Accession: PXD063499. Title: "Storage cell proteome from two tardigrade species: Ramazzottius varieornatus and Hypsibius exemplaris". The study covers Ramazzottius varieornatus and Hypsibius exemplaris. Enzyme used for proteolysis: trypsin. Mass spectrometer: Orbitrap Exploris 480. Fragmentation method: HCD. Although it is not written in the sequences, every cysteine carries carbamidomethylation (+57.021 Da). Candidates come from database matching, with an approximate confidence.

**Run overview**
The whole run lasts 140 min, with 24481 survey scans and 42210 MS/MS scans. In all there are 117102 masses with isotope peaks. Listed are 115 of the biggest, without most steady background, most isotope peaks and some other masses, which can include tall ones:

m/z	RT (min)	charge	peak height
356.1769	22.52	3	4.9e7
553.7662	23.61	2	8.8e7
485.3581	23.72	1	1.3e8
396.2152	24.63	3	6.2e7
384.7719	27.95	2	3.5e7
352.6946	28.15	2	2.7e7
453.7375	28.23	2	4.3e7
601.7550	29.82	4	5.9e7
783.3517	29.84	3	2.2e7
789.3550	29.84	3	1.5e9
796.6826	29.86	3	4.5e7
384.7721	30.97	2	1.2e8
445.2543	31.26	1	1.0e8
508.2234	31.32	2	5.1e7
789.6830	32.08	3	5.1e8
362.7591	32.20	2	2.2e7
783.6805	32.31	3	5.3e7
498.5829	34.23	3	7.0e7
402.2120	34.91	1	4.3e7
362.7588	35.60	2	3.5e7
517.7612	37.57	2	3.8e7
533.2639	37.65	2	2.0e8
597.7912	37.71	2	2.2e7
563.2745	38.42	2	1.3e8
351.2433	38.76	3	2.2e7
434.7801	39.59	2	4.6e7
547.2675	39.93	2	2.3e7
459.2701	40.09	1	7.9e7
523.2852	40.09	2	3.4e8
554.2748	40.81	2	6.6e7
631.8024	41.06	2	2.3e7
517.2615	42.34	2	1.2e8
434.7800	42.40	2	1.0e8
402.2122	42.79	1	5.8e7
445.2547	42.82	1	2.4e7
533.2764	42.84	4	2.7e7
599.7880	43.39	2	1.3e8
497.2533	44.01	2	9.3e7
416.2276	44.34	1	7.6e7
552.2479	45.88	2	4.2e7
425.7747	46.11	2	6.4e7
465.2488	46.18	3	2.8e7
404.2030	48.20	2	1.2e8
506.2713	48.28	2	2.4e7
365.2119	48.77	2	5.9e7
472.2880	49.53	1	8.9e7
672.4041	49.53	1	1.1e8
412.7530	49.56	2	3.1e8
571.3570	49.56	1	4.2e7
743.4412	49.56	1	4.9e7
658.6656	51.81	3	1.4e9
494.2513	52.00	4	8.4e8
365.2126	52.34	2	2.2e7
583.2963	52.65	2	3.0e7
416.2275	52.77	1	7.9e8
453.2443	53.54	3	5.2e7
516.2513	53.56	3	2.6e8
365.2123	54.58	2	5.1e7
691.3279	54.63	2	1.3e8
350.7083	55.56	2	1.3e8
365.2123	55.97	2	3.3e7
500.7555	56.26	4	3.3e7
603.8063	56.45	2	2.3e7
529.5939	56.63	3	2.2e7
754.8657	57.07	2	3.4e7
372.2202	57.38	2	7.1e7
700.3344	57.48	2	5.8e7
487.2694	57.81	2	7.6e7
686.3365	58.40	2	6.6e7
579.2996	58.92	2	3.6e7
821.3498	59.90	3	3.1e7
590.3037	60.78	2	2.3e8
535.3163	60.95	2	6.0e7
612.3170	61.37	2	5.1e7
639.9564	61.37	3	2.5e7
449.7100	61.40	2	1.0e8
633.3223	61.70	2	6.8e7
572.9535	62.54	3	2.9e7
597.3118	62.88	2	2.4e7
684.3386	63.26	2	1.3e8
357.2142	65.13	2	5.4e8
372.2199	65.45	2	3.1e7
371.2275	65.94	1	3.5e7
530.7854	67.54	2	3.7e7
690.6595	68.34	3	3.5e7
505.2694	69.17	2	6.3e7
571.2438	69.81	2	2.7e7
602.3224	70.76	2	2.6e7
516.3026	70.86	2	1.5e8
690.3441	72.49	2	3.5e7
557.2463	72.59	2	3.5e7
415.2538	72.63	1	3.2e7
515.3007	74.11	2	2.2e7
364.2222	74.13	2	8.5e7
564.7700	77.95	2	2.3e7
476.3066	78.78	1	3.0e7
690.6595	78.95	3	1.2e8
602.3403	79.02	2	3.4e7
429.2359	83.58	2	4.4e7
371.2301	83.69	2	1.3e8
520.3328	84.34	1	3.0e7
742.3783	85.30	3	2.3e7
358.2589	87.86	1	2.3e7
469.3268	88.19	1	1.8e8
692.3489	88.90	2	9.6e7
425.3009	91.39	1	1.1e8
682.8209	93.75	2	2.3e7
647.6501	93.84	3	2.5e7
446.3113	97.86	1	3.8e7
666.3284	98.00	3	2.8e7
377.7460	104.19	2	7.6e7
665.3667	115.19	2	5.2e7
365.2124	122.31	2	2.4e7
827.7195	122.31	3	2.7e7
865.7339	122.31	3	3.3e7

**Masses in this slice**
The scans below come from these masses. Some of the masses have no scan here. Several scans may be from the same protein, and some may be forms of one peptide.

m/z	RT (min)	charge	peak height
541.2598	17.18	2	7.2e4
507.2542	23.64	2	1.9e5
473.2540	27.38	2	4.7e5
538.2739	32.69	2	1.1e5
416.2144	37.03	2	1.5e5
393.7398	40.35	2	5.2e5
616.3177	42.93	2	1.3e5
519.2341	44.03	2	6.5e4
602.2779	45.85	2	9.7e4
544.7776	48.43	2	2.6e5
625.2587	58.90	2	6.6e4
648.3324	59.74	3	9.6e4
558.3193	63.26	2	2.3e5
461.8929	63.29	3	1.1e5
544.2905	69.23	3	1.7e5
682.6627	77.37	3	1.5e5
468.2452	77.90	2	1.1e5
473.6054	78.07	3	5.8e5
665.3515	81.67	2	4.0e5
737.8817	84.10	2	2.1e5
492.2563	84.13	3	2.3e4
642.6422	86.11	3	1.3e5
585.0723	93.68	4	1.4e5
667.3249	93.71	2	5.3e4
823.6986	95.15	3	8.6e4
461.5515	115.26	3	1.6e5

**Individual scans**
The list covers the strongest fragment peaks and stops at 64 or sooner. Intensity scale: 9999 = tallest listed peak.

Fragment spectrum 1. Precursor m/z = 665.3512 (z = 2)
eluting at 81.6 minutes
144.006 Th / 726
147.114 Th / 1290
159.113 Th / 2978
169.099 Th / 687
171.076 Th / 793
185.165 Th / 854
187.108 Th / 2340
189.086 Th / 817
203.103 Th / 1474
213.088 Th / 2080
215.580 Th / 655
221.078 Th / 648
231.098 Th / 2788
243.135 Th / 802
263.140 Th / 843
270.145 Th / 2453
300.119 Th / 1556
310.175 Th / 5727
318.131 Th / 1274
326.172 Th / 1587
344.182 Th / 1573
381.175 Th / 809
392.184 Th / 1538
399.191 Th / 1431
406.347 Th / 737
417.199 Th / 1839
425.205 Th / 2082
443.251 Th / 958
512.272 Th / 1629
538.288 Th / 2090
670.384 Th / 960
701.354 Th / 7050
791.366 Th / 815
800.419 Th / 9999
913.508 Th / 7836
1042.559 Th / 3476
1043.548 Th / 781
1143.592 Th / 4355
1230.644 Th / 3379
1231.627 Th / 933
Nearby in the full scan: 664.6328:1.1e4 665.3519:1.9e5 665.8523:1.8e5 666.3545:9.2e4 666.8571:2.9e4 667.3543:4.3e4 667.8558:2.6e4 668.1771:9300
Sequences that fit: {"VSTEIVYLDYK": 0.99}
Source protein: Pyruvate kinase (BV898_00505, A0A1W0XDL4)
Fragment ions:
144.006 Th / 726 = ?
147.114 Th / 1290 = y1
159.113 Th / 2978 = a2
169.099 Th / 687 = b2-H2O
171.076 Th / 793 = int. ST-H2O
185.165 Th / 854 = ?
187.108 Th / 2340 = b2
189.086 Th / 817 = int. ST
203.103 Th / 1474 = int. TE-CO
213.088 Th / 2080 = int. TE-H2O
215.580 Th / 655 = ?
221.078 Th / 648 = ?
231.098 Th / 2788 = int. TE
243.135 Th / 802 = int. EI
263.140 Th / 843 = int. VY
270.145 Th / 2453 = b3-H2O
300.119 Th / 1556 = int. STE-H2O
310.175 Th / 5727 = y2
318.131 Th / 1274 = int. STE
326.172 Th / 1587 = int. TEI-H2O
344.182 Th / 1573 = int. TEI
381.175 Th / 809 = ?
392.184 Th / 1538 = int. YLD
399.191 Th / 1431 = b4-H2O
406.347 Th / 737 = ?
417.199 Th / 1839 = b4
425.205 Th / 2082 = y3
443.251 Th / 958 = int. TEIV
512.272 Th / 1629 = b5-H2O
538.288 Th / 2090 = y4
670.384 Th / 960 = ?
701.354 Th / 7050 = y5
791.366 Th / 815 = ?
800.419 Th / 9999 = y6
913.508 Th / 7836 = y7
1042.559 Th / 3476 = y8
1043.548 Th / 781 = ?
1143.592 Th / 4355 = y9
1230.644 Th / 3379 = y10
1231.627 Th / 933 = ?

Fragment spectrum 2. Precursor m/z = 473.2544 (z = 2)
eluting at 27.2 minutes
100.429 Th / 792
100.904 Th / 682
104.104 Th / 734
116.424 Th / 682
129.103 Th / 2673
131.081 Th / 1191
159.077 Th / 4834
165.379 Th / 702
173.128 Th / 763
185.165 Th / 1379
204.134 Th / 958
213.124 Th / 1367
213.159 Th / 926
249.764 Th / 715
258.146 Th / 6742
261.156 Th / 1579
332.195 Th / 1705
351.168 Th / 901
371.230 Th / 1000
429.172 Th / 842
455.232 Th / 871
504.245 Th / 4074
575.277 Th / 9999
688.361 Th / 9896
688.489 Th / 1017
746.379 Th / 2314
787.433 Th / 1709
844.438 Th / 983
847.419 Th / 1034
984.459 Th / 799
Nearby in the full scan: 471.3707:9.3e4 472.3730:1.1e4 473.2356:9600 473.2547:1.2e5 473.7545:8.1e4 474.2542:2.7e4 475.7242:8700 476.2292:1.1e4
Sequences that fit: {"TGVLAGDANK": 0.99}
Source protein: Pyruvate kinase (BV898_00505, A0A1W0XDL4)
Fragment ions:
100.429 Th / 792 = ?
100.904 Th / 682 = ?
104.104 Th / 734 = ?
116.424 Th / 682 = ?
129.103 Th / 2673 = y1-H2O
131.081 Th / 1191 = a2
159.077 Th / 4834 = b2
165.379 Th / 702 = ?
173.128 Th / 763 = ?
185.165 Th / 1379 = int. VL-CO
204.134 Th / 958 = ?
213.124 Th / 1367 = ?
213.159 Th / 926 = int. VL
249.764 Th / 715 = ?
258.146 Th / 6742 = b3
261.156 Th / 1579 = y2
332.195 Th / 1705 = y3
351.168 Th / 901 = ?
371.230 Th / 1000 = b4
429.172 Th / 842 = ?
455.232 Th / 871 = ?
504.245 Th / 4074 = y5
575.277 Th / 9999 = y6
688.361 Th / 9896 = y7
688.489 Th / 1017 = ?
746.379 Th / 2314 = ?
787.433 Th / 1709 = y8
844.438 Th / 983 = ?
847.419 Th / 1034 = ?
984.459 Th / 799 = ?

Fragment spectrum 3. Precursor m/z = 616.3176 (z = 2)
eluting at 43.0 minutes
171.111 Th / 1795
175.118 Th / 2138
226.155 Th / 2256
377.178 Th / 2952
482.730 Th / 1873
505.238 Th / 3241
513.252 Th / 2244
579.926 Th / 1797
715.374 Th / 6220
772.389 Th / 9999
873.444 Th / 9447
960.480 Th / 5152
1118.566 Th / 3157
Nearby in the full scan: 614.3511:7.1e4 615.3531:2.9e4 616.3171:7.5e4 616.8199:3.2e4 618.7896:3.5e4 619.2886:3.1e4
Sequences that fit: {"LGTSTGPLQSDR": 0.99}
Source protein: Cytosolic purine 5'-nucleotidase (BV898_00059, A0A1W0XEM3)
Fragment ions:
171.111 Th / 1795 = b2
175.118 Th / 2138 = y1
226.155 Th / 2256 = ?
377.178 Th / 2952 = y3
482.730 Th / 1873 = ?
505.238 Th / 3241 = y4
513.252 Th / 2244 = ?
579.926 Th / 1797 = ?
715.374 Th / 6220 = y6
772.389 Th / 9999 = y7
873.444 Th / 9447 = y8
960.480 Th / 5152 = y9
1118.566 Th / 3157 = y11

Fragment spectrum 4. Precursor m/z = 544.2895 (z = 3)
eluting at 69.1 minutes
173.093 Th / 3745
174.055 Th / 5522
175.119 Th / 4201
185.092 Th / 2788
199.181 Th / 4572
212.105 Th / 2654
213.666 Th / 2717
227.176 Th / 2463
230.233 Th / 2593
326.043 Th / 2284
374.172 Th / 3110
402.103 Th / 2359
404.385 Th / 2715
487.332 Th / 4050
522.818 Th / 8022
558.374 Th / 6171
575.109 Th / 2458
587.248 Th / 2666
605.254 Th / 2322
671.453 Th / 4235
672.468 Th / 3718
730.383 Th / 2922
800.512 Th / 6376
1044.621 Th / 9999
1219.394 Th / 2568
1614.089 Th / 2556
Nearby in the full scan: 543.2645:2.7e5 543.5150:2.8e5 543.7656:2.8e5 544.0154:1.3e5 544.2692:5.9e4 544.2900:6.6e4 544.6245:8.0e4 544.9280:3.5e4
Sequences that fit: {"ATGNQDPFEIAAIKR": 0.99}
Source protein: Cytochrome c oxidase subunit 5B, mitochondrial (BV898_12604, A0A1W0WD86)
Fragment ions:
173.093 Th / 3745 = b2
174.055 Th / 5522 = ?
175.119 Th / 4201 = y1
185.092 Th / 2788 = ?
199.181 Th / 4572 = ?
212.105 Th / 2654 = b3-H2O
213.666 Th / 2717 = ?
227.176 Th / 2463 = ?
230.233 Th / 2593 = ?
326.043 Th / 2284 = ?
374.172 Th / 3110 = int. PFE
402.103 Th / 2359 = ?
404.385 Th / 2715 = ?
487.332 Th / 4050 = y4
522.818 Th / 8022 = y9++
558.374 Th / 6171 = y5
575.109 Th / 2458 = ?
587.248 Th / 2666 = b6
605.254 Th / 2322 = ?
671.453 Th / 4235 = y6
672.468 Th / 3718 = ?
730.383 Th / 2922 = ?
800.512 Th / 6376 = y7
1044.621 Th / 9999 = y9
1219.394 Th / 2568 = ?
1614.089 Th / 2556 = ?

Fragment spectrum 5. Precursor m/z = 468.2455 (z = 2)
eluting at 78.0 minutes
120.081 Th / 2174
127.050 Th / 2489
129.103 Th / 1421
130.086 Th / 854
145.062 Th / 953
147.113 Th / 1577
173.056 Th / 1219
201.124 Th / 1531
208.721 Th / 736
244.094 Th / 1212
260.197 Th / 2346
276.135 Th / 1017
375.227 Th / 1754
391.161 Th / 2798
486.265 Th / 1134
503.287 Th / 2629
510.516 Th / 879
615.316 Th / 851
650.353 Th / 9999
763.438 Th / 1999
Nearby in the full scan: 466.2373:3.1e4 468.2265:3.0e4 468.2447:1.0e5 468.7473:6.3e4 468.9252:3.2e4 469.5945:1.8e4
Sequences that fit: {"GDIFQDLK": 0.99}
Source protein: NADH dehydrogenase [ubiquinone] 1 beta subcomplex subunit 6 (BV898_12286, A0A1W0WE35)
Fragment ions:
120.081 Th / 2174 = F immonium
127.050 Th / 2489 = ?
129.103 Th / 1421 = y1-H2O
130.086 Th / 854 = y1-NH3
145.062 Th / 953 = a2
147.113 Th / 1577 = y1
173.056 Th / 1219 = b2
201.124 Th / 1531 = ?
208.721 Th / 736 = ?
244.094 Th / 1212 = int. QD
260.197 Th / 2346 = y2
276.135 Th / 1017 = int. FQ
375.227 Th / 1754 = y3
391.161 Th / 2798 = int. FQD
486.265 Th / 1134 = ?
503.287 Th / 2629 = y4
510.516 Th / 879 = ?
615.316 Th / 851 = ?
650.353 Th / 9999 = y5
763.438 Th / 1999 = y6

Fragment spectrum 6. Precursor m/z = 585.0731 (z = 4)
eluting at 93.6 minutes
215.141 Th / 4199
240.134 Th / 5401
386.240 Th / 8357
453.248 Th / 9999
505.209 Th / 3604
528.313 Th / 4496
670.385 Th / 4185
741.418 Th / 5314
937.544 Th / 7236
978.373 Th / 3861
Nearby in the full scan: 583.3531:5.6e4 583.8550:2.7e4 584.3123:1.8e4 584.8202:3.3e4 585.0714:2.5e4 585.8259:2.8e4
Sequences that fit: {"ELISSFGAAAPAAAAAPVAAAAAPAAK via the M+1 peak": 0.60}
Source protein: Large ribosomal subunit protein P1 (BV898_11354, A0A1W0WGP9), if the peptide is right
Fragment ions:
215.141 Th / 4199 = a2
240.134 Th / 5401 = int. AAP
386.240 Th / 8357 = y4
453.248 Th / 9999 = int. PAAAAA
505.209 Th / 3604 = ?
528.313 Th / 4496 = y6
670.385 Th / 4185 = y8
741.418 Th / 5314 = y9
937.544 Th / 7236 = y11
978.373 Th / 3861 = ?

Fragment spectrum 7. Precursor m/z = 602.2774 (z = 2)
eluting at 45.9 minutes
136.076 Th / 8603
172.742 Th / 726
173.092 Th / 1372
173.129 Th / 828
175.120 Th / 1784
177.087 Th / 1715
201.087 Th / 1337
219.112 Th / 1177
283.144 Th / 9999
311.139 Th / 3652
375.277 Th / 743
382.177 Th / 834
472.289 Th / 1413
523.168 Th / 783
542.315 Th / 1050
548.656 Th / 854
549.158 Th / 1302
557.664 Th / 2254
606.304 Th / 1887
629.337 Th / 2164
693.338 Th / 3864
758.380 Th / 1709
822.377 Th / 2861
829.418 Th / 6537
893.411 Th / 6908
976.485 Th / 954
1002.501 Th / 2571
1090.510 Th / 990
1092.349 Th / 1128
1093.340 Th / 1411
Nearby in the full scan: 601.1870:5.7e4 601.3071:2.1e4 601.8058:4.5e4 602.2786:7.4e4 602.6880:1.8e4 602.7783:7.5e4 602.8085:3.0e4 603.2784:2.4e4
Sequences that fit: {"YFAESGAM[+15.9949]GVR": 0.95}
Source protein: T-complex protein 1 subunit alpha (BV898_13234, A0A1W0WBF5)
Fragment ions:
136.076 Th / 8603 = Y immonium
172.742 Th / 726 = ?
173.092 Th / 1372 = int. AE-CO
173.129 Th / 828 = ?
175.120 Th / 1784 = y1
177.087 Th / 1715 = ?
201.087 Th / 1337 = int. AE
219.112 Th / 1177 = int. FA
283.144 Th / 9999 = a2
311.139 Th / 3652 = b2
375.277 Th / 743 = ?
382.177 Th / 834 = b3
472.289 Th / 1413 = ?
523.168 Th / 783 = ?
542.315 Th / 1050 = ?
548.656 Th / 854 = ?
549.158 Th / 1302 = ?
557.664 Th / 2254 = ?
606.304 Th / 1887 = y6
629.337 Th / 2164 = y7-CH4SO
693.338 Th / 3864 = y7
758.380 Th / 1709 = y8-CH4SO
822.377 Th / 2861 = y8
829.418 Th / 6537 = y9-CH4SO
893.411 Th / 6908 = y9
976.485 Th / 954 = y10-CH4SO
1002.501 Th / 2571 = ?
1090.510 Th / 990 = ?
1092.349 Th / 1128 = ?
1093.340 Th / 1411 = ?

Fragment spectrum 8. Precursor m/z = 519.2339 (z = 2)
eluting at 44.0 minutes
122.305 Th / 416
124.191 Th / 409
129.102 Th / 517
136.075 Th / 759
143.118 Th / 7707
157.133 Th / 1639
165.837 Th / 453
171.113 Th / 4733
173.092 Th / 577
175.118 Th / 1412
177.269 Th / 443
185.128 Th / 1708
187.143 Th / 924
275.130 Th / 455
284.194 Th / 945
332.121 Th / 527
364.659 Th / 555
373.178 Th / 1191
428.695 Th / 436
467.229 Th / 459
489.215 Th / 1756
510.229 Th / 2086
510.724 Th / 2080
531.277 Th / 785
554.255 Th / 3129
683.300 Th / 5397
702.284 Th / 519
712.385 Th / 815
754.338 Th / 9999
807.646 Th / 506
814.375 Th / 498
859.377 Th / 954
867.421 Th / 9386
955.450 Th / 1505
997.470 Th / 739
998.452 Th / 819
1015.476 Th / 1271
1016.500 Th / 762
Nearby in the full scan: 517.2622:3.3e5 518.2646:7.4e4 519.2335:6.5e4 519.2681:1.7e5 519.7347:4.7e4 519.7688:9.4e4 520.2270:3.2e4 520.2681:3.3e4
Sequences that fit: unknown
Several fragments fit a peptide of similar m/z: AVIAESYER [z=2] - b2 171.113, y1 175.118, b3 284.194, y4 554.255, y5 683.300, y6 754.338, y7 867.421

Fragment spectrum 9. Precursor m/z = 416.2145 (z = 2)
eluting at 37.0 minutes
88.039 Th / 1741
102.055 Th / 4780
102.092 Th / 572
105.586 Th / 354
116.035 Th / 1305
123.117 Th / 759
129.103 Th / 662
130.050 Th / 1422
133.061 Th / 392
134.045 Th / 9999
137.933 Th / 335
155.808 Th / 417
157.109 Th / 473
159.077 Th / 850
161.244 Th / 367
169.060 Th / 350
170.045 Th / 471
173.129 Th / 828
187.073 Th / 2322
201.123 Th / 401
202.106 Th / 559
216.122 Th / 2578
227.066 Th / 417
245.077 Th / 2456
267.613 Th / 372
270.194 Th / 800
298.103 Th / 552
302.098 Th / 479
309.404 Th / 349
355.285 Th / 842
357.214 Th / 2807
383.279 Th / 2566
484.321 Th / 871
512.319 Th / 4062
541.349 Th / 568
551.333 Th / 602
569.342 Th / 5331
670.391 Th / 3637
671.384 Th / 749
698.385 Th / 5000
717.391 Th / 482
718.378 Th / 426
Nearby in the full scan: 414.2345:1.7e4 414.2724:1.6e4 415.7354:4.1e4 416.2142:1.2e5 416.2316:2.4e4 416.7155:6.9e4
Sequences that fit: {"RLLEGED": 0.98}
Fragment ions:
88.039 Th / 1741 = D immonium
102.055 Th / 4780 = E immonium
102.092 Th / 572 = ?
105.586 Th / 354 = ?
116.035 Th / 1305 = y1-H2O
123.117 Th / 759 = ?
129.103 Th / 662 = ?
130.050 Th / 1422 = ?
133.061 Th / 392 = ?
134.045 Th / 9999 = y1
137.933 Th / 335 = ?
155.808 Th / 417 = ?
157.109 Th / 473 = ?
159.077 Th / 850 = int. EG-CO
161.244 Th / 367 = ?
169.060 Th / 350 = int. EG-H2O
170.045 Th / 471 = ?
173.129 Th / 828 = ?
187.073 Th / 2322 = int. EG
201.123 Th / 401 = ?
202.106 Th / 559 = ?
216.122 Th / 2578 = ?
227.066 Th / 417 = ?
245.077 Th / 2456 = y2-H2O
267.613 Th / 372 = ?
270.194 Th / 800 = b2
298.103 Th / 552 = ?
302.098 Th / 479 = y3-H2O
309.404 Th / 349 = ?
355.285 Th / 842 = a3
357.214 Th / 2807 = ?
383.279 Th / 2566 = b3
484.321 Th / 871 = ?
512.319 Th / 4062 = b4
541.349 Th / 568 = a5
551.333 Th / 602 = b5-H2O
569.342 Th / 5331 = b5
670.391 Th / 3637 = a6
671.384 Th / 749 = ?
698.385 Th / 5000 = b6
717.391 Th / 482 = ?
718.378 Th / 426 = ?

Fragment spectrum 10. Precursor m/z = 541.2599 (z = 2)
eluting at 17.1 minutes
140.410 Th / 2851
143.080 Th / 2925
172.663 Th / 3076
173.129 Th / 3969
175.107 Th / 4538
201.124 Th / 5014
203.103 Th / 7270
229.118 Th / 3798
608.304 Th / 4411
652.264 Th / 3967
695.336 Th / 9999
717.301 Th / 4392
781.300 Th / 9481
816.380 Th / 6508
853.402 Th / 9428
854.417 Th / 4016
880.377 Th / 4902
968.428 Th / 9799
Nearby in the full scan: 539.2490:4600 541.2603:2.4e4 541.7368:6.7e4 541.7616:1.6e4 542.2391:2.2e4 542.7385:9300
Sequences that fit: {"IDGTSSTTSRG": 0.90}
Source protein: NADH dehydrogenase [ubiquinone] 1 beta subcomplex subunit 6 (BV898_12286, A0A1W0WE35)
Fragment ions:
140.410 Th / 2851 = ?
143.080 Th / 2925 = ?
172.663 Th / 3076 = ?
173.129 Th / 3969 = ?
175.107 Th / 4538 = int. TT-CO
201.124 Th / 5014 = a2
203.103 Th / 7270 = int. TT
229.118 Th / 3798 = b2
608.304 Th / 4411 = y6
652.264 Th / 3967 = ?
695.336 Th / 9999 = y7
717.301 Th / 4392 = ?
781.300 Th / 9481 = ?
816.380 Th / 6508 = ?
853.402 Th / 9428 = y9
854.417 Th / 4016 = ?
880.377 Th / 4902 = ?
968.428 Th / 9799 = y10

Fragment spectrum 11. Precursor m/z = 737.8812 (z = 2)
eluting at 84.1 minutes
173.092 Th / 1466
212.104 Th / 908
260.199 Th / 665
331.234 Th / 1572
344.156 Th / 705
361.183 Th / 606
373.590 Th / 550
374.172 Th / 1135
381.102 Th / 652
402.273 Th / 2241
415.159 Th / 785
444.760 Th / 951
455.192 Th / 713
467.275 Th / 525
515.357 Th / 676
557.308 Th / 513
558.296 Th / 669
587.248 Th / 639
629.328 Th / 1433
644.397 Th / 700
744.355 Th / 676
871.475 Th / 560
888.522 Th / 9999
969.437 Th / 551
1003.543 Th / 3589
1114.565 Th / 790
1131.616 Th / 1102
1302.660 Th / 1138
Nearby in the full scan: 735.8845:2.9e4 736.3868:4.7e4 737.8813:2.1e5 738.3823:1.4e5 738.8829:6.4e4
Compared with scan 4, this peptide measures about 156.10 Da lighter. Shared peaks include that scan's b2 and b6. Moved by the same mass, divided by the ion's charge: that scan's y4 to 331.234 (y3 here), y5 to 402.273 (y4 here), y6 to 515.357 (y5 here), y9 to 888.522 (y8 here), y9++ to 444.760 (y8++ here).
Sequences that fit: {"ATGNQDPFEIAAIK": 0.99}
Source protein: Cytochrome c oxidase subunit 5B, mitochondrial (BV898_12604, A0A1W0WD86)
Fragment ions:
173.092 Th / 1466 = b2
212.104 Th / 908 = b3-H2O
260.199 Th / 665 = y2
331.234 Th / 1572 = y3
344.156 Th / 705 = b4
361.183 Th / 606 = ?
373.590 Th / 550 = ?
374.172 Th / 1135 = int. PFE
381.102 Th / 652 = ?
402.273 Th / 2241 = y4
415.159 Th / 785 = int. GNQD
444.760 Th / 951 = y8++
455.192 Th / 713 = b5-NH3
467.275 Th / 525 = ?
515.357 Th / 676 = y5
557.308 Th / 513 = y10-H2O++
558.296 Th / 669 = int. PFEIA
587.248 Th / 639 = b6
629.328 Th / 1433 = int. PFEIAA
644.397 Th / 700 = y6
744.355 Th / 676 = ?
871.475 Th / 560 = y8-NH3
888.522 Th / 9999 = y8
969.437 Th / 551 = ?
1003.543 Th / 3589 = y9
1114.565 Th / 790 = y10-NH3
1131.616 Th / 1102 = y10
1302.660 Th / 1138 = y12

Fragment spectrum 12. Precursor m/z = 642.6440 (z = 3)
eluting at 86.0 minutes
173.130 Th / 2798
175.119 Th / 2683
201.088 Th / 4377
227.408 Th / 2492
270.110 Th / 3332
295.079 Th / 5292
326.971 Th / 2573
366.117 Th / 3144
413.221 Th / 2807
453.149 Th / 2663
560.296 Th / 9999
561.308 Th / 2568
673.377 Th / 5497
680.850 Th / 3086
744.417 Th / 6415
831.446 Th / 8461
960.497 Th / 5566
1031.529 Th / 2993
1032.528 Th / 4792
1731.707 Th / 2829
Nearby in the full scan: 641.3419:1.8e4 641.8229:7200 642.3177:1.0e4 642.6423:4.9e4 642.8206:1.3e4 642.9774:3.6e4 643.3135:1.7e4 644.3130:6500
Sequences that fit: {"M[+15.9949]M[+15.9949]ASISLEAESAIFHTR": 0.99}
Source protein: Pyruvate kinase (BV898_00505, A0A1W0XDL4)
Fragment ions:
173.130 Th / 2798 = ?
175.119 Th / 2683 = y1
201.088 Th / 4377 = int. EA
227.408 Th / 2492 = ?
270.110 Th / 3332 = ?
295.079 Th / 5292 = b2
326.971 Th / 2573 = ?
366.117 Th / 3144 = b3
413.221 Th / 2807 = y3
453.149 Th / 2663 = b4
560.296 Th / 9999 = y4
561.308 Th / 2568 = ?
673.377 Th / 5497 = y5
680.850 Th / 3086 = y12++
744.417 Th / 6415 = y6
831.446 Th / 8461 = y7
960.497 Th / 5566 = y8
1031.529 Th / 2993 = y9
1032.528 Th / 4792 = ?
1731.707 Th / 2829 = ?

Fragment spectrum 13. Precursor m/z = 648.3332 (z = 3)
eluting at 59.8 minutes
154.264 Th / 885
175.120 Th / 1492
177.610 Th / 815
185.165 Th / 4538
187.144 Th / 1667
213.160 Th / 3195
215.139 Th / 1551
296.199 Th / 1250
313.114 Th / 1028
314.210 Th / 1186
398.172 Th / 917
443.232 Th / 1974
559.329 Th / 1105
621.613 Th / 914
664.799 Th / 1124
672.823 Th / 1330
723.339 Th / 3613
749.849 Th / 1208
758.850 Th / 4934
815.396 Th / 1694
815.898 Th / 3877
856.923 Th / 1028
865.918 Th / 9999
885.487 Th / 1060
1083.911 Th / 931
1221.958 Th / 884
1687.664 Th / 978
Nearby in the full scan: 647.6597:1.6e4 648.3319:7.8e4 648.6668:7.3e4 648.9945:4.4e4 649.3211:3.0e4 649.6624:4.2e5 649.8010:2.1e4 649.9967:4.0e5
Sequences that fit: {"VLTLATQESDNPDLRDR": 0.99}
Source protein: AP complex subunit beta (RvY_14200-1, A0A1D1VXS7, Ramazzottius varieornatus)
Fragment ions:
154.264 Th / 885 = ?
175.120 Th / 1492 = y1
177.610 Th / 815 = ?
185.165 Th / 4538 = a2
187.144 Th / 1667 = int. LT-CO
213.160 Th / 3195 = b2
215.139 Th / 1551 = int. LT
296.199 Th / 1250 = b3-H2O
313.114 Th / 1028 = ?
314.210 Th / 1186 = b3
398.172 Th / 917 = ?
443.232 Th / 1974 = y7++
559.329 Th / 1105 = y4
621.613 Th / 914 = ?
664.799 Th / 1124 = ?
672.823 Th / 1330 = y11++
723.339 Th / 3613 = y12++
749.849 Th / 1208 = y13-H2O++
758.850 Th / 4934 = y13++
815.396 Th / 1694 = y14++
815.898 Th / 3877 = ?
856.923 Th / 1028 = y15-H2O++
865.918 Th / 9999 = y15++
885.487 Th / 1060 = ?
1083.911 Th / 931 = ?
1221.958 Th / 884 = ?
1687.664 Th / 978 = ?

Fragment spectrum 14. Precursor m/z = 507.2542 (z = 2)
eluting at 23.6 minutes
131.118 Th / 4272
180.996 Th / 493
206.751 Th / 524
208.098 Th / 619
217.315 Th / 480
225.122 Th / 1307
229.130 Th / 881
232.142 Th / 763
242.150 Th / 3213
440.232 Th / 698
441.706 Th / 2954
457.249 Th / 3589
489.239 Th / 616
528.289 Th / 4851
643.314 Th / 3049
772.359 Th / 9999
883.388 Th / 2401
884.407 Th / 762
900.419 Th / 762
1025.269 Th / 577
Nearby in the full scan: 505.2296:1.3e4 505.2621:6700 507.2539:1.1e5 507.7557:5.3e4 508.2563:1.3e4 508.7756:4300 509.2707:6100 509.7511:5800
Sequences that fit: {"LQEDAPQGR": 0.99}
Source protein: T-complex protein 1 subunit alpha (BV898_13234, A0A1W0WBF5)
Fragment ions:
131.118 Th / 4272 = ?
180.996 Th / 493 = ?
206.751 Th / 524 = ?
208.098 Th / 619 = ?
217.315 Th / 480 = ?
225.122 Th / 1307 = b2-NH3
229.130 Th / 881 = y4++
232.142 Th / 763 = y2
242.150 Th / 3213 = b2
440.232 Th / 698 = ?
441.706 Th / 2954 = y8-H2O++
457.249 Th / 3589 = y4
489.239 Th / 616 = ?
528.289 Th / 4851 = y5
643.314 Th / 3049 = y6
772.359 Th / 9999 = y7
883.388 Th / 2401 = y8-NH3
884.407 Th / 762 = ?
900.419 Th / 762 = y8
1025.269 Th / 577 = ?

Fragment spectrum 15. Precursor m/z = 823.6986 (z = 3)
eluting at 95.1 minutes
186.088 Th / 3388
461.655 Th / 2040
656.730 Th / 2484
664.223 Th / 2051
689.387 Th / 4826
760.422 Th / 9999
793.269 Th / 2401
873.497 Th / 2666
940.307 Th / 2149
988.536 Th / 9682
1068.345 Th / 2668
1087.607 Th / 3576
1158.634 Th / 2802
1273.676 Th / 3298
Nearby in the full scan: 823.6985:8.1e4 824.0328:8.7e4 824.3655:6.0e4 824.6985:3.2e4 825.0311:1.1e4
Sequences that fit: {"NADM[+15.9949]SEEM[+15.9949]QQDAVDIATQALEK": 0.99}
Source protein: Profilin (BV898_08412, A0A1W0WQP7)
Fragment ions:
186.088 Th / 3388 = b2
461.655 Th / 2040 = ?
656.730 Th / 2484 = ?
664.223 Th / 2051 = b6
689.387 Th / 4826 = y6
760.422 Th / 9999 = y7
793.269 Th / 2401 = b7
873.497 Th / 2666 = y8
940.307 Th / 2149 = b8
988.536 Th / 9682 = y9
1068.345 Th / 2668 = b9
1087.607 Th / 3576 = y10
1158.634 Th / 2802 = y11
1273.676 Th / 3298 = y12

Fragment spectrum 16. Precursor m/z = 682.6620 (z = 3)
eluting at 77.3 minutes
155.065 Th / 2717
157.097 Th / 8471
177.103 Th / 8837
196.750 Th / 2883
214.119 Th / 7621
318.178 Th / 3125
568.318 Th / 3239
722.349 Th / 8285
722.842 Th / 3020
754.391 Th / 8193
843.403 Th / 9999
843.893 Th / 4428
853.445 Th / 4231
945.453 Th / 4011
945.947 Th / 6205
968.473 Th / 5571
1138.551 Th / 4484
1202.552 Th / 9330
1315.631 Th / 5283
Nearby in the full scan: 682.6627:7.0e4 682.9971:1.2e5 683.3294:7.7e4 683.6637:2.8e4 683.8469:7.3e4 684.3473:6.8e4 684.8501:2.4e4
Sequences that fit: {"GVGFGGGAGALSM[+15.9949]DVGEHLGNK": 0.99}
Source protein: Muscle LIM protein 1 (BV898_00724, A0A1W0XEA5)
Fragment ions:
155.065 Th / 2717 = ?
157.097 Th / 8471 = b2
177.103 Th / 8837 = ?
196.750 Th / 2883 = ?
214.119 Th / 7621 = b3
318.178 Th / 3125 = y3
568.318 Th / 3239 = y5
722.349 Th / 8285 = y14++
722.842 Th / 3020 = ?
754.391 Th / 8193 = y7
843.403 Th / 9999 = y18++
843.893 Th / 4428 = ?
853.445 Th / 4231 = y8
945.453 Th / 4011 = y20++
945.947 Th / 6205 = y20++ isotope
968.473 Th / 5571 = y9
1138.551 Th / 4484 = y11-CH4SO
1202.552 Th / 9330 = y11
1315.631 Th / 5283 = y12

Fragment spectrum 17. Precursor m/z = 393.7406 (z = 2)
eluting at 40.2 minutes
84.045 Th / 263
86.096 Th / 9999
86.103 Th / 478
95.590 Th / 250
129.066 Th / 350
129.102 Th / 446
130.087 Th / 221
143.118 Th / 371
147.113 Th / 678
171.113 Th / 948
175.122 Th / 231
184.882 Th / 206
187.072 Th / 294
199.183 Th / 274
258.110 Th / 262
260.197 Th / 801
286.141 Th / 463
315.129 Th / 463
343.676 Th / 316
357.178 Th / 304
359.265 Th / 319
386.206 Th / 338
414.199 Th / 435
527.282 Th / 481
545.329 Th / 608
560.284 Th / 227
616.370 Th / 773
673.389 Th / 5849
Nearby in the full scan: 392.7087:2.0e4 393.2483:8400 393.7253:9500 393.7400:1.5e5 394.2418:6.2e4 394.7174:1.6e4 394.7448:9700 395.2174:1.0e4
Sequences that fit: {"IGAGEVIK": 0.99}
Source protein: peptidylprolyl isomerase (RvY_10685-1, A0A1D1VDL8, Ramazzottius varieornatus)
Fragment ions:
84.045 Th / 263 = E-H2O immonium
86.096 Th / 9999 = L/I immonium
86.103 Th / 478 = ?
95.590 Th / 250 = ?
129.066 Th / 350 = int. GA
129.102 Th / 446 = y1-H2O
130.087 Th / 221 = y1-NH3
143.118 Th / 371 = a2
147.113 Th / 678 = y1
171.113 Th / 948 = b2
175.122 Th / 231 = ?
184.882 Th / 206 = ?
187.072 Th / 294 = int. GE
199.183 Th / 274 = ?
258.110 Th / 262 = int. AGE
260.197 Th / 801 = y2
286.141 Th / 463 = int. GEV
315.129 Th / 463 = int. GAGE
343.676 Th / 316 = ?
357.178 Th / 304 = int. AGEV
359.265 Th / 319 = y3
386.206 Th / 338 = ?
414.199 Th / 435 = ?
527.282 Th / 481 = b6
545.329 Th / 608 = y5
560.284 Th / 227 = ?
616.370 Th / 773 = y6
673.389 Th / 5849 = y7

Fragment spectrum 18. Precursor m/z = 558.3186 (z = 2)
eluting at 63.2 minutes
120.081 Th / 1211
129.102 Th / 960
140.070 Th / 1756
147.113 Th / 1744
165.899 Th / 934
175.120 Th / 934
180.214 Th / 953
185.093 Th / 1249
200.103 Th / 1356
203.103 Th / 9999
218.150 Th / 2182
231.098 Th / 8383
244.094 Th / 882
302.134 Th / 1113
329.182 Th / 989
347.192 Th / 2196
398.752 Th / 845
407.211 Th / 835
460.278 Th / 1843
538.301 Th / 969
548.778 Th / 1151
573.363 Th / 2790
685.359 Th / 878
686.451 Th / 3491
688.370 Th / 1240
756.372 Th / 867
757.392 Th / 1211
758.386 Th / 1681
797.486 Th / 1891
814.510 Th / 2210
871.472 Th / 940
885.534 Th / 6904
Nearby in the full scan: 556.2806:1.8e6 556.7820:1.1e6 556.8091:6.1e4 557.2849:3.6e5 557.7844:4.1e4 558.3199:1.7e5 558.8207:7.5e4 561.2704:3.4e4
Sequences that fit: {"TEAQLLIEAK": 0.99}
Source protein: Troponin T, skeletal muscle (BV898_11893, A0A1W0WFA3)
Fragment ions:
120.081 Th / 1211 = ?
129.102 Th / 960 = y1-H2O
140.070 Th / 1756 = ?
147.113 Th / 1744 = y1
165.899 Th / 934 = ?
175.120 Th / 934 = ?
180.214 Th / 953 = ?
185.093 Th / 1249 = ?
200.103 Th / 1356 = int. AQ
203.103 Th / 9999 = a2
218.150 Th / 2182 = y2
231.098 Th / 8383 = b2
244.094 Th / 882 = ?
302.134 Th / 1113 = b3
329.182 Th / 989 = y3-H2O
347.192 Th / 2196 = y3
398.752 Th / 845 = y7-H2O++
407.211 Th / 835 = ?
460.278 Th / 1843 = y4
538.301 Th / 969 = ?
548.778 Th / 1151 = ?
573.363 Th / 2790 = y5
685.359 Th / 878 = ?
686.451 Th / 3491 = y6
688.370 Th / 1240 = ?
756.372 Th / 867 = ?
757.392 Th / 1211 = ?
758.386 Th / 1681 = ?
797.486 Th / 1891 = y7-NH3
814.510 Th / 2210 = y7
871.472 Th / 940 = ?
885.534 Th / 6904 = y8

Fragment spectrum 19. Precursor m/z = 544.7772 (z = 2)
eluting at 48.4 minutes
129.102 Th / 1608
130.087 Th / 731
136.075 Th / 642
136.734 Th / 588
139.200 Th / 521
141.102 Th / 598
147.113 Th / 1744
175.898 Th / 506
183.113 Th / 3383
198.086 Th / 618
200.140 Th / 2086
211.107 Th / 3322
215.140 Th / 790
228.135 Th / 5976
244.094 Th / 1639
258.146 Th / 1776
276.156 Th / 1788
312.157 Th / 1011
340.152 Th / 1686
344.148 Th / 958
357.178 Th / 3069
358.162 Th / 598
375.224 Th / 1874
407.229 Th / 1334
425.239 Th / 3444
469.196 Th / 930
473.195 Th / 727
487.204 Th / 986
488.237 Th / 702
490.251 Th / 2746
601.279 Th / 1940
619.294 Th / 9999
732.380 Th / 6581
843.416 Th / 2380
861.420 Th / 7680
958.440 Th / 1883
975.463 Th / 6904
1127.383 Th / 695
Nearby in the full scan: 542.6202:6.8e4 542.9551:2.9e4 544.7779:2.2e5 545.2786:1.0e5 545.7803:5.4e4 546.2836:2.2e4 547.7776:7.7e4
Sequences that fit: {"LNEIEDVEK": 0.99}
Source protein: Inorganic pyrophosphatase (BV898_03448, A0A1W0X568)
Fragment ions:
129.102 Th / 1608 = y1-H2O
130.087 Th / 731 = y1-NH3
136.075 Th / 642 = ?
136.734 Th / 588 = ?
139.200 Th / 521 = ?
141.102 Th / 598 = ?
147.113 Th / 1744 = y1
175.898 Th / 506 = ?
183.113 Th / 3383 = ?
198.086 Th / 618 = ?
200.140 Th / 2086 = a2
211.107 Th / 3322 = b2-NH3
215.140 Th / 790 = ?
228.135 Th / 5976 = b2
244.094 Th / 1639 = int. NE
258.146 Th / 1776 = y2-H2O
276.156 Th / 1788 = y2
312.157 Th / 1011 = ?
340.152 Th / 1686 = b3-NH3
344.148 Th / 958 = int. EDV
357.178 Th / 3069 = b3
358.162 Th / 598 = int. IED
375.224 Th / 1874 = y3
407.229 Th / 1334 = ?
425.239 Th / 3444 = ?
469.196 Th / 930 = ?
473.195 Th / 727 = ?
487.204 Th / 986 = int. EIED
488.237 Th / 702 = y8++
490.251 Th / 2746 = y4
601.279 Th / 1940 = y5-H2O
619.294 Th / 9999 = y5
732.380 Th / 6581 = y6
843.416 Th / 2380 = y7-H2O
861.420 Th / 7680 = y7
958.440 Th / 1883 = y8-NH3
975.463 Th / 6904 = y8
1127.383 Th / 695 = ?

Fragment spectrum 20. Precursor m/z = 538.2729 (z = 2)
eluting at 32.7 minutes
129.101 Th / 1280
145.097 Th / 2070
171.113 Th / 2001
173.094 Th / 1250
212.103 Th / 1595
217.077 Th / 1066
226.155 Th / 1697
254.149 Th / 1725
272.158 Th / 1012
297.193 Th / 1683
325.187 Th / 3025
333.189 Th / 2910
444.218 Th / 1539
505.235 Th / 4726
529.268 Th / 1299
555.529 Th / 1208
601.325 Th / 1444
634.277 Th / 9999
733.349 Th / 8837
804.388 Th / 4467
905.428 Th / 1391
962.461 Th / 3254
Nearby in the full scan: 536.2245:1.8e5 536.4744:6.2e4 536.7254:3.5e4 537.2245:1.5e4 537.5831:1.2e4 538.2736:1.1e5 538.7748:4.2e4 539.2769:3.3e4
Sequences that fit: {"LGTAVEGDTGR": 0.99}
Source protein: Basement membrane proteoglycan (BV898_17405, A0A9X6NFF6)
Fragment ions:
129.101 Th / 1280 = ?
145.097 Th / 2070 = ?
171.113 Th / 2001 = b2
173.094 Th / 1250 = ?
212.103 Th / 1595 = ?
217.077 Th / 1066 = ?
226.155 Th / 1697 = ?
254.149 Th / 1725 = b3-H2O
272.158 Th / 1012 = b3
297.193 Th / 1683 = ?
325.187 Th / 3025 = b4-H2O
333.189 Th / 2910 = y3
444.218 Th / 1539 = y9-H2O++
505.235 Th / 4726 = y5
529.268 Th / 1299 = precursor-H2O++
555.529 Th / 1208 = ?
601.325 Th / 1444 = ?
634.277 Th / 9999 = y6
733.349 Th / 8837 = y7
804.388 Th / 4467 = y8
905.428 Th / 1391 = y9
962.461 Th / 3254 = y10

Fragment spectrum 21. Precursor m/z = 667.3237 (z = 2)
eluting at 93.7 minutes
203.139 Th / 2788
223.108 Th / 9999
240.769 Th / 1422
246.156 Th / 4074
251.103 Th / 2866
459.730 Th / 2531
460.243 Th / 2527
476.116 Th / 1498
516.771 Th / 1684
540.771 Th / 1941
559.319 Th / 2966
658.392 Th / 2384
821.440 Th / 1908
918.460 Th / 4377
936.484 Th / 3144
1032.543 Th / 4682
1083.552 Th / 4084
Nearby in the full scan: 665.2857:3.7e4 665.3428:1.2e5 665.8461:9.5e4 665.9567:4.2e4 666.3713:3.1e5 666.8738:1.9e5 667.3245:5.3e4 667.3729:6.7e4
Sequences that fit: {"SYFDYVVVDAR": 0.99}
Source protein: Cytosolic purine 5'-nucleotidase (BV898_00059, A0A1W0XEM3)
Fragment ions:
203.139 Th / 2788 = ?
223.108 Th / 9999 = a2
240.769 Th / 1422 = ?
246.156 Th / 4074 = y2
251.103 Th / 2866 = b2
459.730 Th / 2531 = y8-H2O++
460.243 Th / 2527 = y4
476.116 Th / 1498 = ?
516.771 Th / 1684 = ?
540.771 Th / 1941 = ?
559.319 Th / 2966 = y5
658.392 Th / 2384 = y6
821.440 Th / 1908 = y7
918.460 Th / 4377 = y8-H2O
936.484 Th / 3144 = y8
1032.543 Th / 4682 = ?
1083.552 Th / 4084 = y9

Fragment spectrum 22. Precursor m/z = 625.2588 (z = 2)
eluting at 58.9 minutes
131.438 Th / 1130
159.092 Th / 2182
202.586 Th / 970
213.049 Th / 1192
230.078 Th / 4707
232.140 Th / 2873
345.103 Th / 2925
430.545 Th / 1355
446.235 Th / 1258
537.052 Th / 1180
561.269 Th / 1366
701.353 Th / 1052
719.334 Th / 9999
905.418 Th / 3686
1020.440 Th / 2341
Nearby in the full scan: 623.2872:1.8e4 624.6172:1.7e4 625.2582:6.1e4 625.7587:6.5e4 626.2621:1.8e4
Sequences that fit: {"NDDWSADVDGR": 0.99}
Source protein: Pyruvate kinase (BV898_00505, A0A1W0XDL4)
Fragment ions:
131.438 Th / 1130 = ?
159.092 Th / 2182 = W immonium
202.586 Th / 970 = ?
213.049 Th / 1192 = b2-NH3
230.078 Th / 4707 = b2
232.140 Th / 2873 = y2
345.103 Th / 2925 = b3
430.545 Th / 1355 = ?
446.235 Th / 1258 = y4
537.052 Th / 1180 = ?
561.269 Th / 1366 = y5
701.353 Th / 1052 = ?
719.334 Th / 9999 = y7
905.418 Th / 3686 = y8
1020.440 Th / 2341 = y9

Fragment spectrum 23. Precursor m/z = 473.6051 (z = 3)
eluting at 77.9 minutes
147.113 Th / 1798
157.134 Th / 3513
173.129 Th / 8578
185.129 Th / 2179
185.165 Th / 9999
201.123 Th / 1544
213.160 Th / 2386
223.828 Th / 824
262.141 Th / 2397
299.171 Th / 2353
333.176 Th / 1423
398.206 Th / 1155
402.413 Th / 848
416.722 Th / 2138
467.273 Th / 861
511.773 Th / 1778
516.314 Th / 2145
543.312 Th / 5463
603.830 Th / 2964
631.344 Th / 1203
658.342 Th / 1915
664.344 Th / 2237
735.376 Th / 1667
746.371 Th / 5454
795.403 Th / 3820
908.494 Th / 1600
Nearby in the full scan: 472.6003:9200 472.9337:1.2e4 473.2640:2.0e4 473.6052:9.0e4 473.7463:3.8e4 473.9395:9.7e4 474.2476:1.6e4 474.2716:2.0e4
Sequences that fit: {"VIAINIHDPLADK": 0.99}
Source protein: Inorganic pyrophosphatase (BV898_03448, A0A1W0X568)
Fragment ions:
147.113 Th / 1798 = y1
157.134 Th / 3513 = int. IA-CO
173.129 Th / 8578 = ?
185.129 Th / 2179 = int. IA
185.165 Th / 9999 = a2
201.123 Th / 1544 = ?
213.160 Th / 2386 = b2
223.828 Th / 824 = ?
262.141 Th / 2397 = y2
299.171 Th / 2353 = int. AIN
333.176 Th / 1423 = y3
398.206 Th / 1155 = y7++
402.413 Th / 848 = ?
416.722 Th / 2138 = ?
467.273 Th / 861 = ?
511.773 Th / 1778 = y9++
516.314 Th / 2145 = ?
543.312 Th / 5463 = y5
603.830 Th / 2964 = y11++
631.344 Th / 1203 = ?
658.342 Th / 1915 = y6
664.344 Th / 2237 = ?
735.376 Th / 1667 = ?
746.371 Th / 5454 = ?
795.403 Th / 3820 = y7
908.494 Th / 1600 = y8

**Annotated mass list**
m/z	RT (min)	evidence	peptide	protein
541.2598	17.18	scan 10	IDGTSSTTSRG	NADH dehydrogenase [ubiquinone] 1 beta subcomplex subunit 6 (A0A1W0WE35)
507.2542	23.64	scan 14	LQEDAPQGR	T-complex protein 1 subunit alpha (A0A1W0WBF5)
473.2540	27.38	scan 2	TGVLAGDANK	Pyruvate kinase (A0A1W0XDL4)
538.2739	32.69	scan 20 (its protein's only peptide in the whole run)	LGTAVEGDTGR	Basement membrane proteoglycan (A0A9X6NFF6) (rests on one peptide)
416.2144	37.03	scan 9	RLLEGED	-
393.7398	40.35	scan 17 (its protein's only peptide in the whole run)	IGAGEVIK	peptidylprolyl isomerase (A0A1D1VDL8) (rests on one peptide)
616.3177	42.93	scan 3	LGTSTGPLQSDR	Cytosolic purine 5'-nucleotidase (A0A1W0XEM3)
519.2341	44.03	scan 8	unassigned	-
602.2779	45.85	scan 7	YFAESGAM[+15.9949]GVR	T-complex protein 1 subunit alpha (A0A1W0WBF5)
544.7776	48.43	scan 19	LNEIEDVEK	Inorganic pyrophosphatase (A0A1W0X568)
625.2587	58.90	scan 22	NDDWSADVDGR	Pyruvate kinase (A0A1W0XDL4)
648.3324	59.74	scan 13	VLTLATQESDNPDLRDR	AP complex subunit beta (A0A1D1VXS7)
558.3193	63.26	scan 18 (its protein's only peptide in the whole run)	TEAQLLIEAK	Troponin T, skeletal muscle (A0A1W0WFA3) (rests on one peptide)
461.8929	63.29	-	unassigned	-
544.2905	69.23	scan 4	ATGNQDPFEIAAIKR	Cytochrome c oxidase subunit 5B, mitochondrial (A0A1W0WD86)
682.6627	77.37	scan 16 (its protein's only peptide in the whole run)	GVGFGGGAGALSM[+15.9949]DVGEHLGNK	Muscle LIM protein 1 (A0A1W0XEA5) (rests on one peptide)
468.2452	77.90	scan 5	GDIFQDLK	NADH dehydrogenase [ubiquinone] 1 beta subcomplex subunit 6 (A0A1W0WE35)
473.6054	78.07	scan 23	VIAINIHDPLADK	Inorganic pyrophosphatase (A0A1W0X568)
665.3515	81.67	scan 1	VSTEIVYLDYK	Pyruvate kinase (A0A1W0XDL4)
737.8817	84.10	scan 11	ATGNQDPFEIAAIK	Cytochrome c oxidase subunit 5B, mitochondrial (A0A1W0WD86)
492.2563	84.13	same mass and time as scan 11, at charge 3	ATGNQDPFEIAAIK	Cytochrome c oxidase subunit 5B, mitochondrial (A0A1W0WD86)
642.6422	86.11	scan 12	M[+15.9949]M[+15.9949]ASISLEAESAIFHTR	Pyruvate kinase (A0A1W0XDL4)
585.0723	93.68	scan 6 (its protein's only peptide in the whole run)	ELISSFGAAAPAAAAAPVAAAAAPAAK via the M+1 peak (uncertain)	Large ribosomal subunit protein P1 (A0A1W0WGP9), if the peptide is right (rests on one peptide)
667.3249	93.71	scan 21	SYFDYVVVDAR	Cytosolic purine 5'-nucleotidase (A0A1W0XEM3)
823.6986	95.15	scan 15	NADM[+15.9949]SEEM[+15.9949]QQDAVDIATQALEK	Profilin (A0A1W0WQP7)
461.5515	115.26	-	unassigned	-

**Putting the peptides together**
- Scans 1, 2, 12 and 22: 4 peptides of Pyruvate kinase (BV898_00505, A0A1W0XDL4). These scans cover residues 149-158, 180-190, 405-421 and 507-517 of its 568 residues.
- Scans 3 and 21: 2 peptides of Cytosolic purine 5'-nucleotidase (BV898_00059, A0A1W0XEM3). These scans cover residues 772-782 and 805-816 of its 1118 residues.
- Scans 4 and 11: 2 peptides of Cytochrome c oxidase subunit 5B, mitochondrial (BV898_12604, A0A1W0WD86). These scans cover residues 53-67 of its 132 residues.
- Scans 5 and 10: 2 peptides of NADH dehydrogenase [ubiquinone] 1 beta subcomplex subunit 6 (BV898_12286, A0A1W0WE35). These scans cover residues 148-166 of its 166 residues.
- Scans 7 and 14: 2 peptides of T-complex protein 1 subunit alpha (BV898_13234, A0A1W0WBF5). These scans cover residues 298-308 and 532-540 of its 548 residues.
- Scans 19 and 23: 2 peptides of Inorganic pyrophosphatase (BV898_03448, A0A1W0X568). These scans cover residues 221-242 of its 361 residues.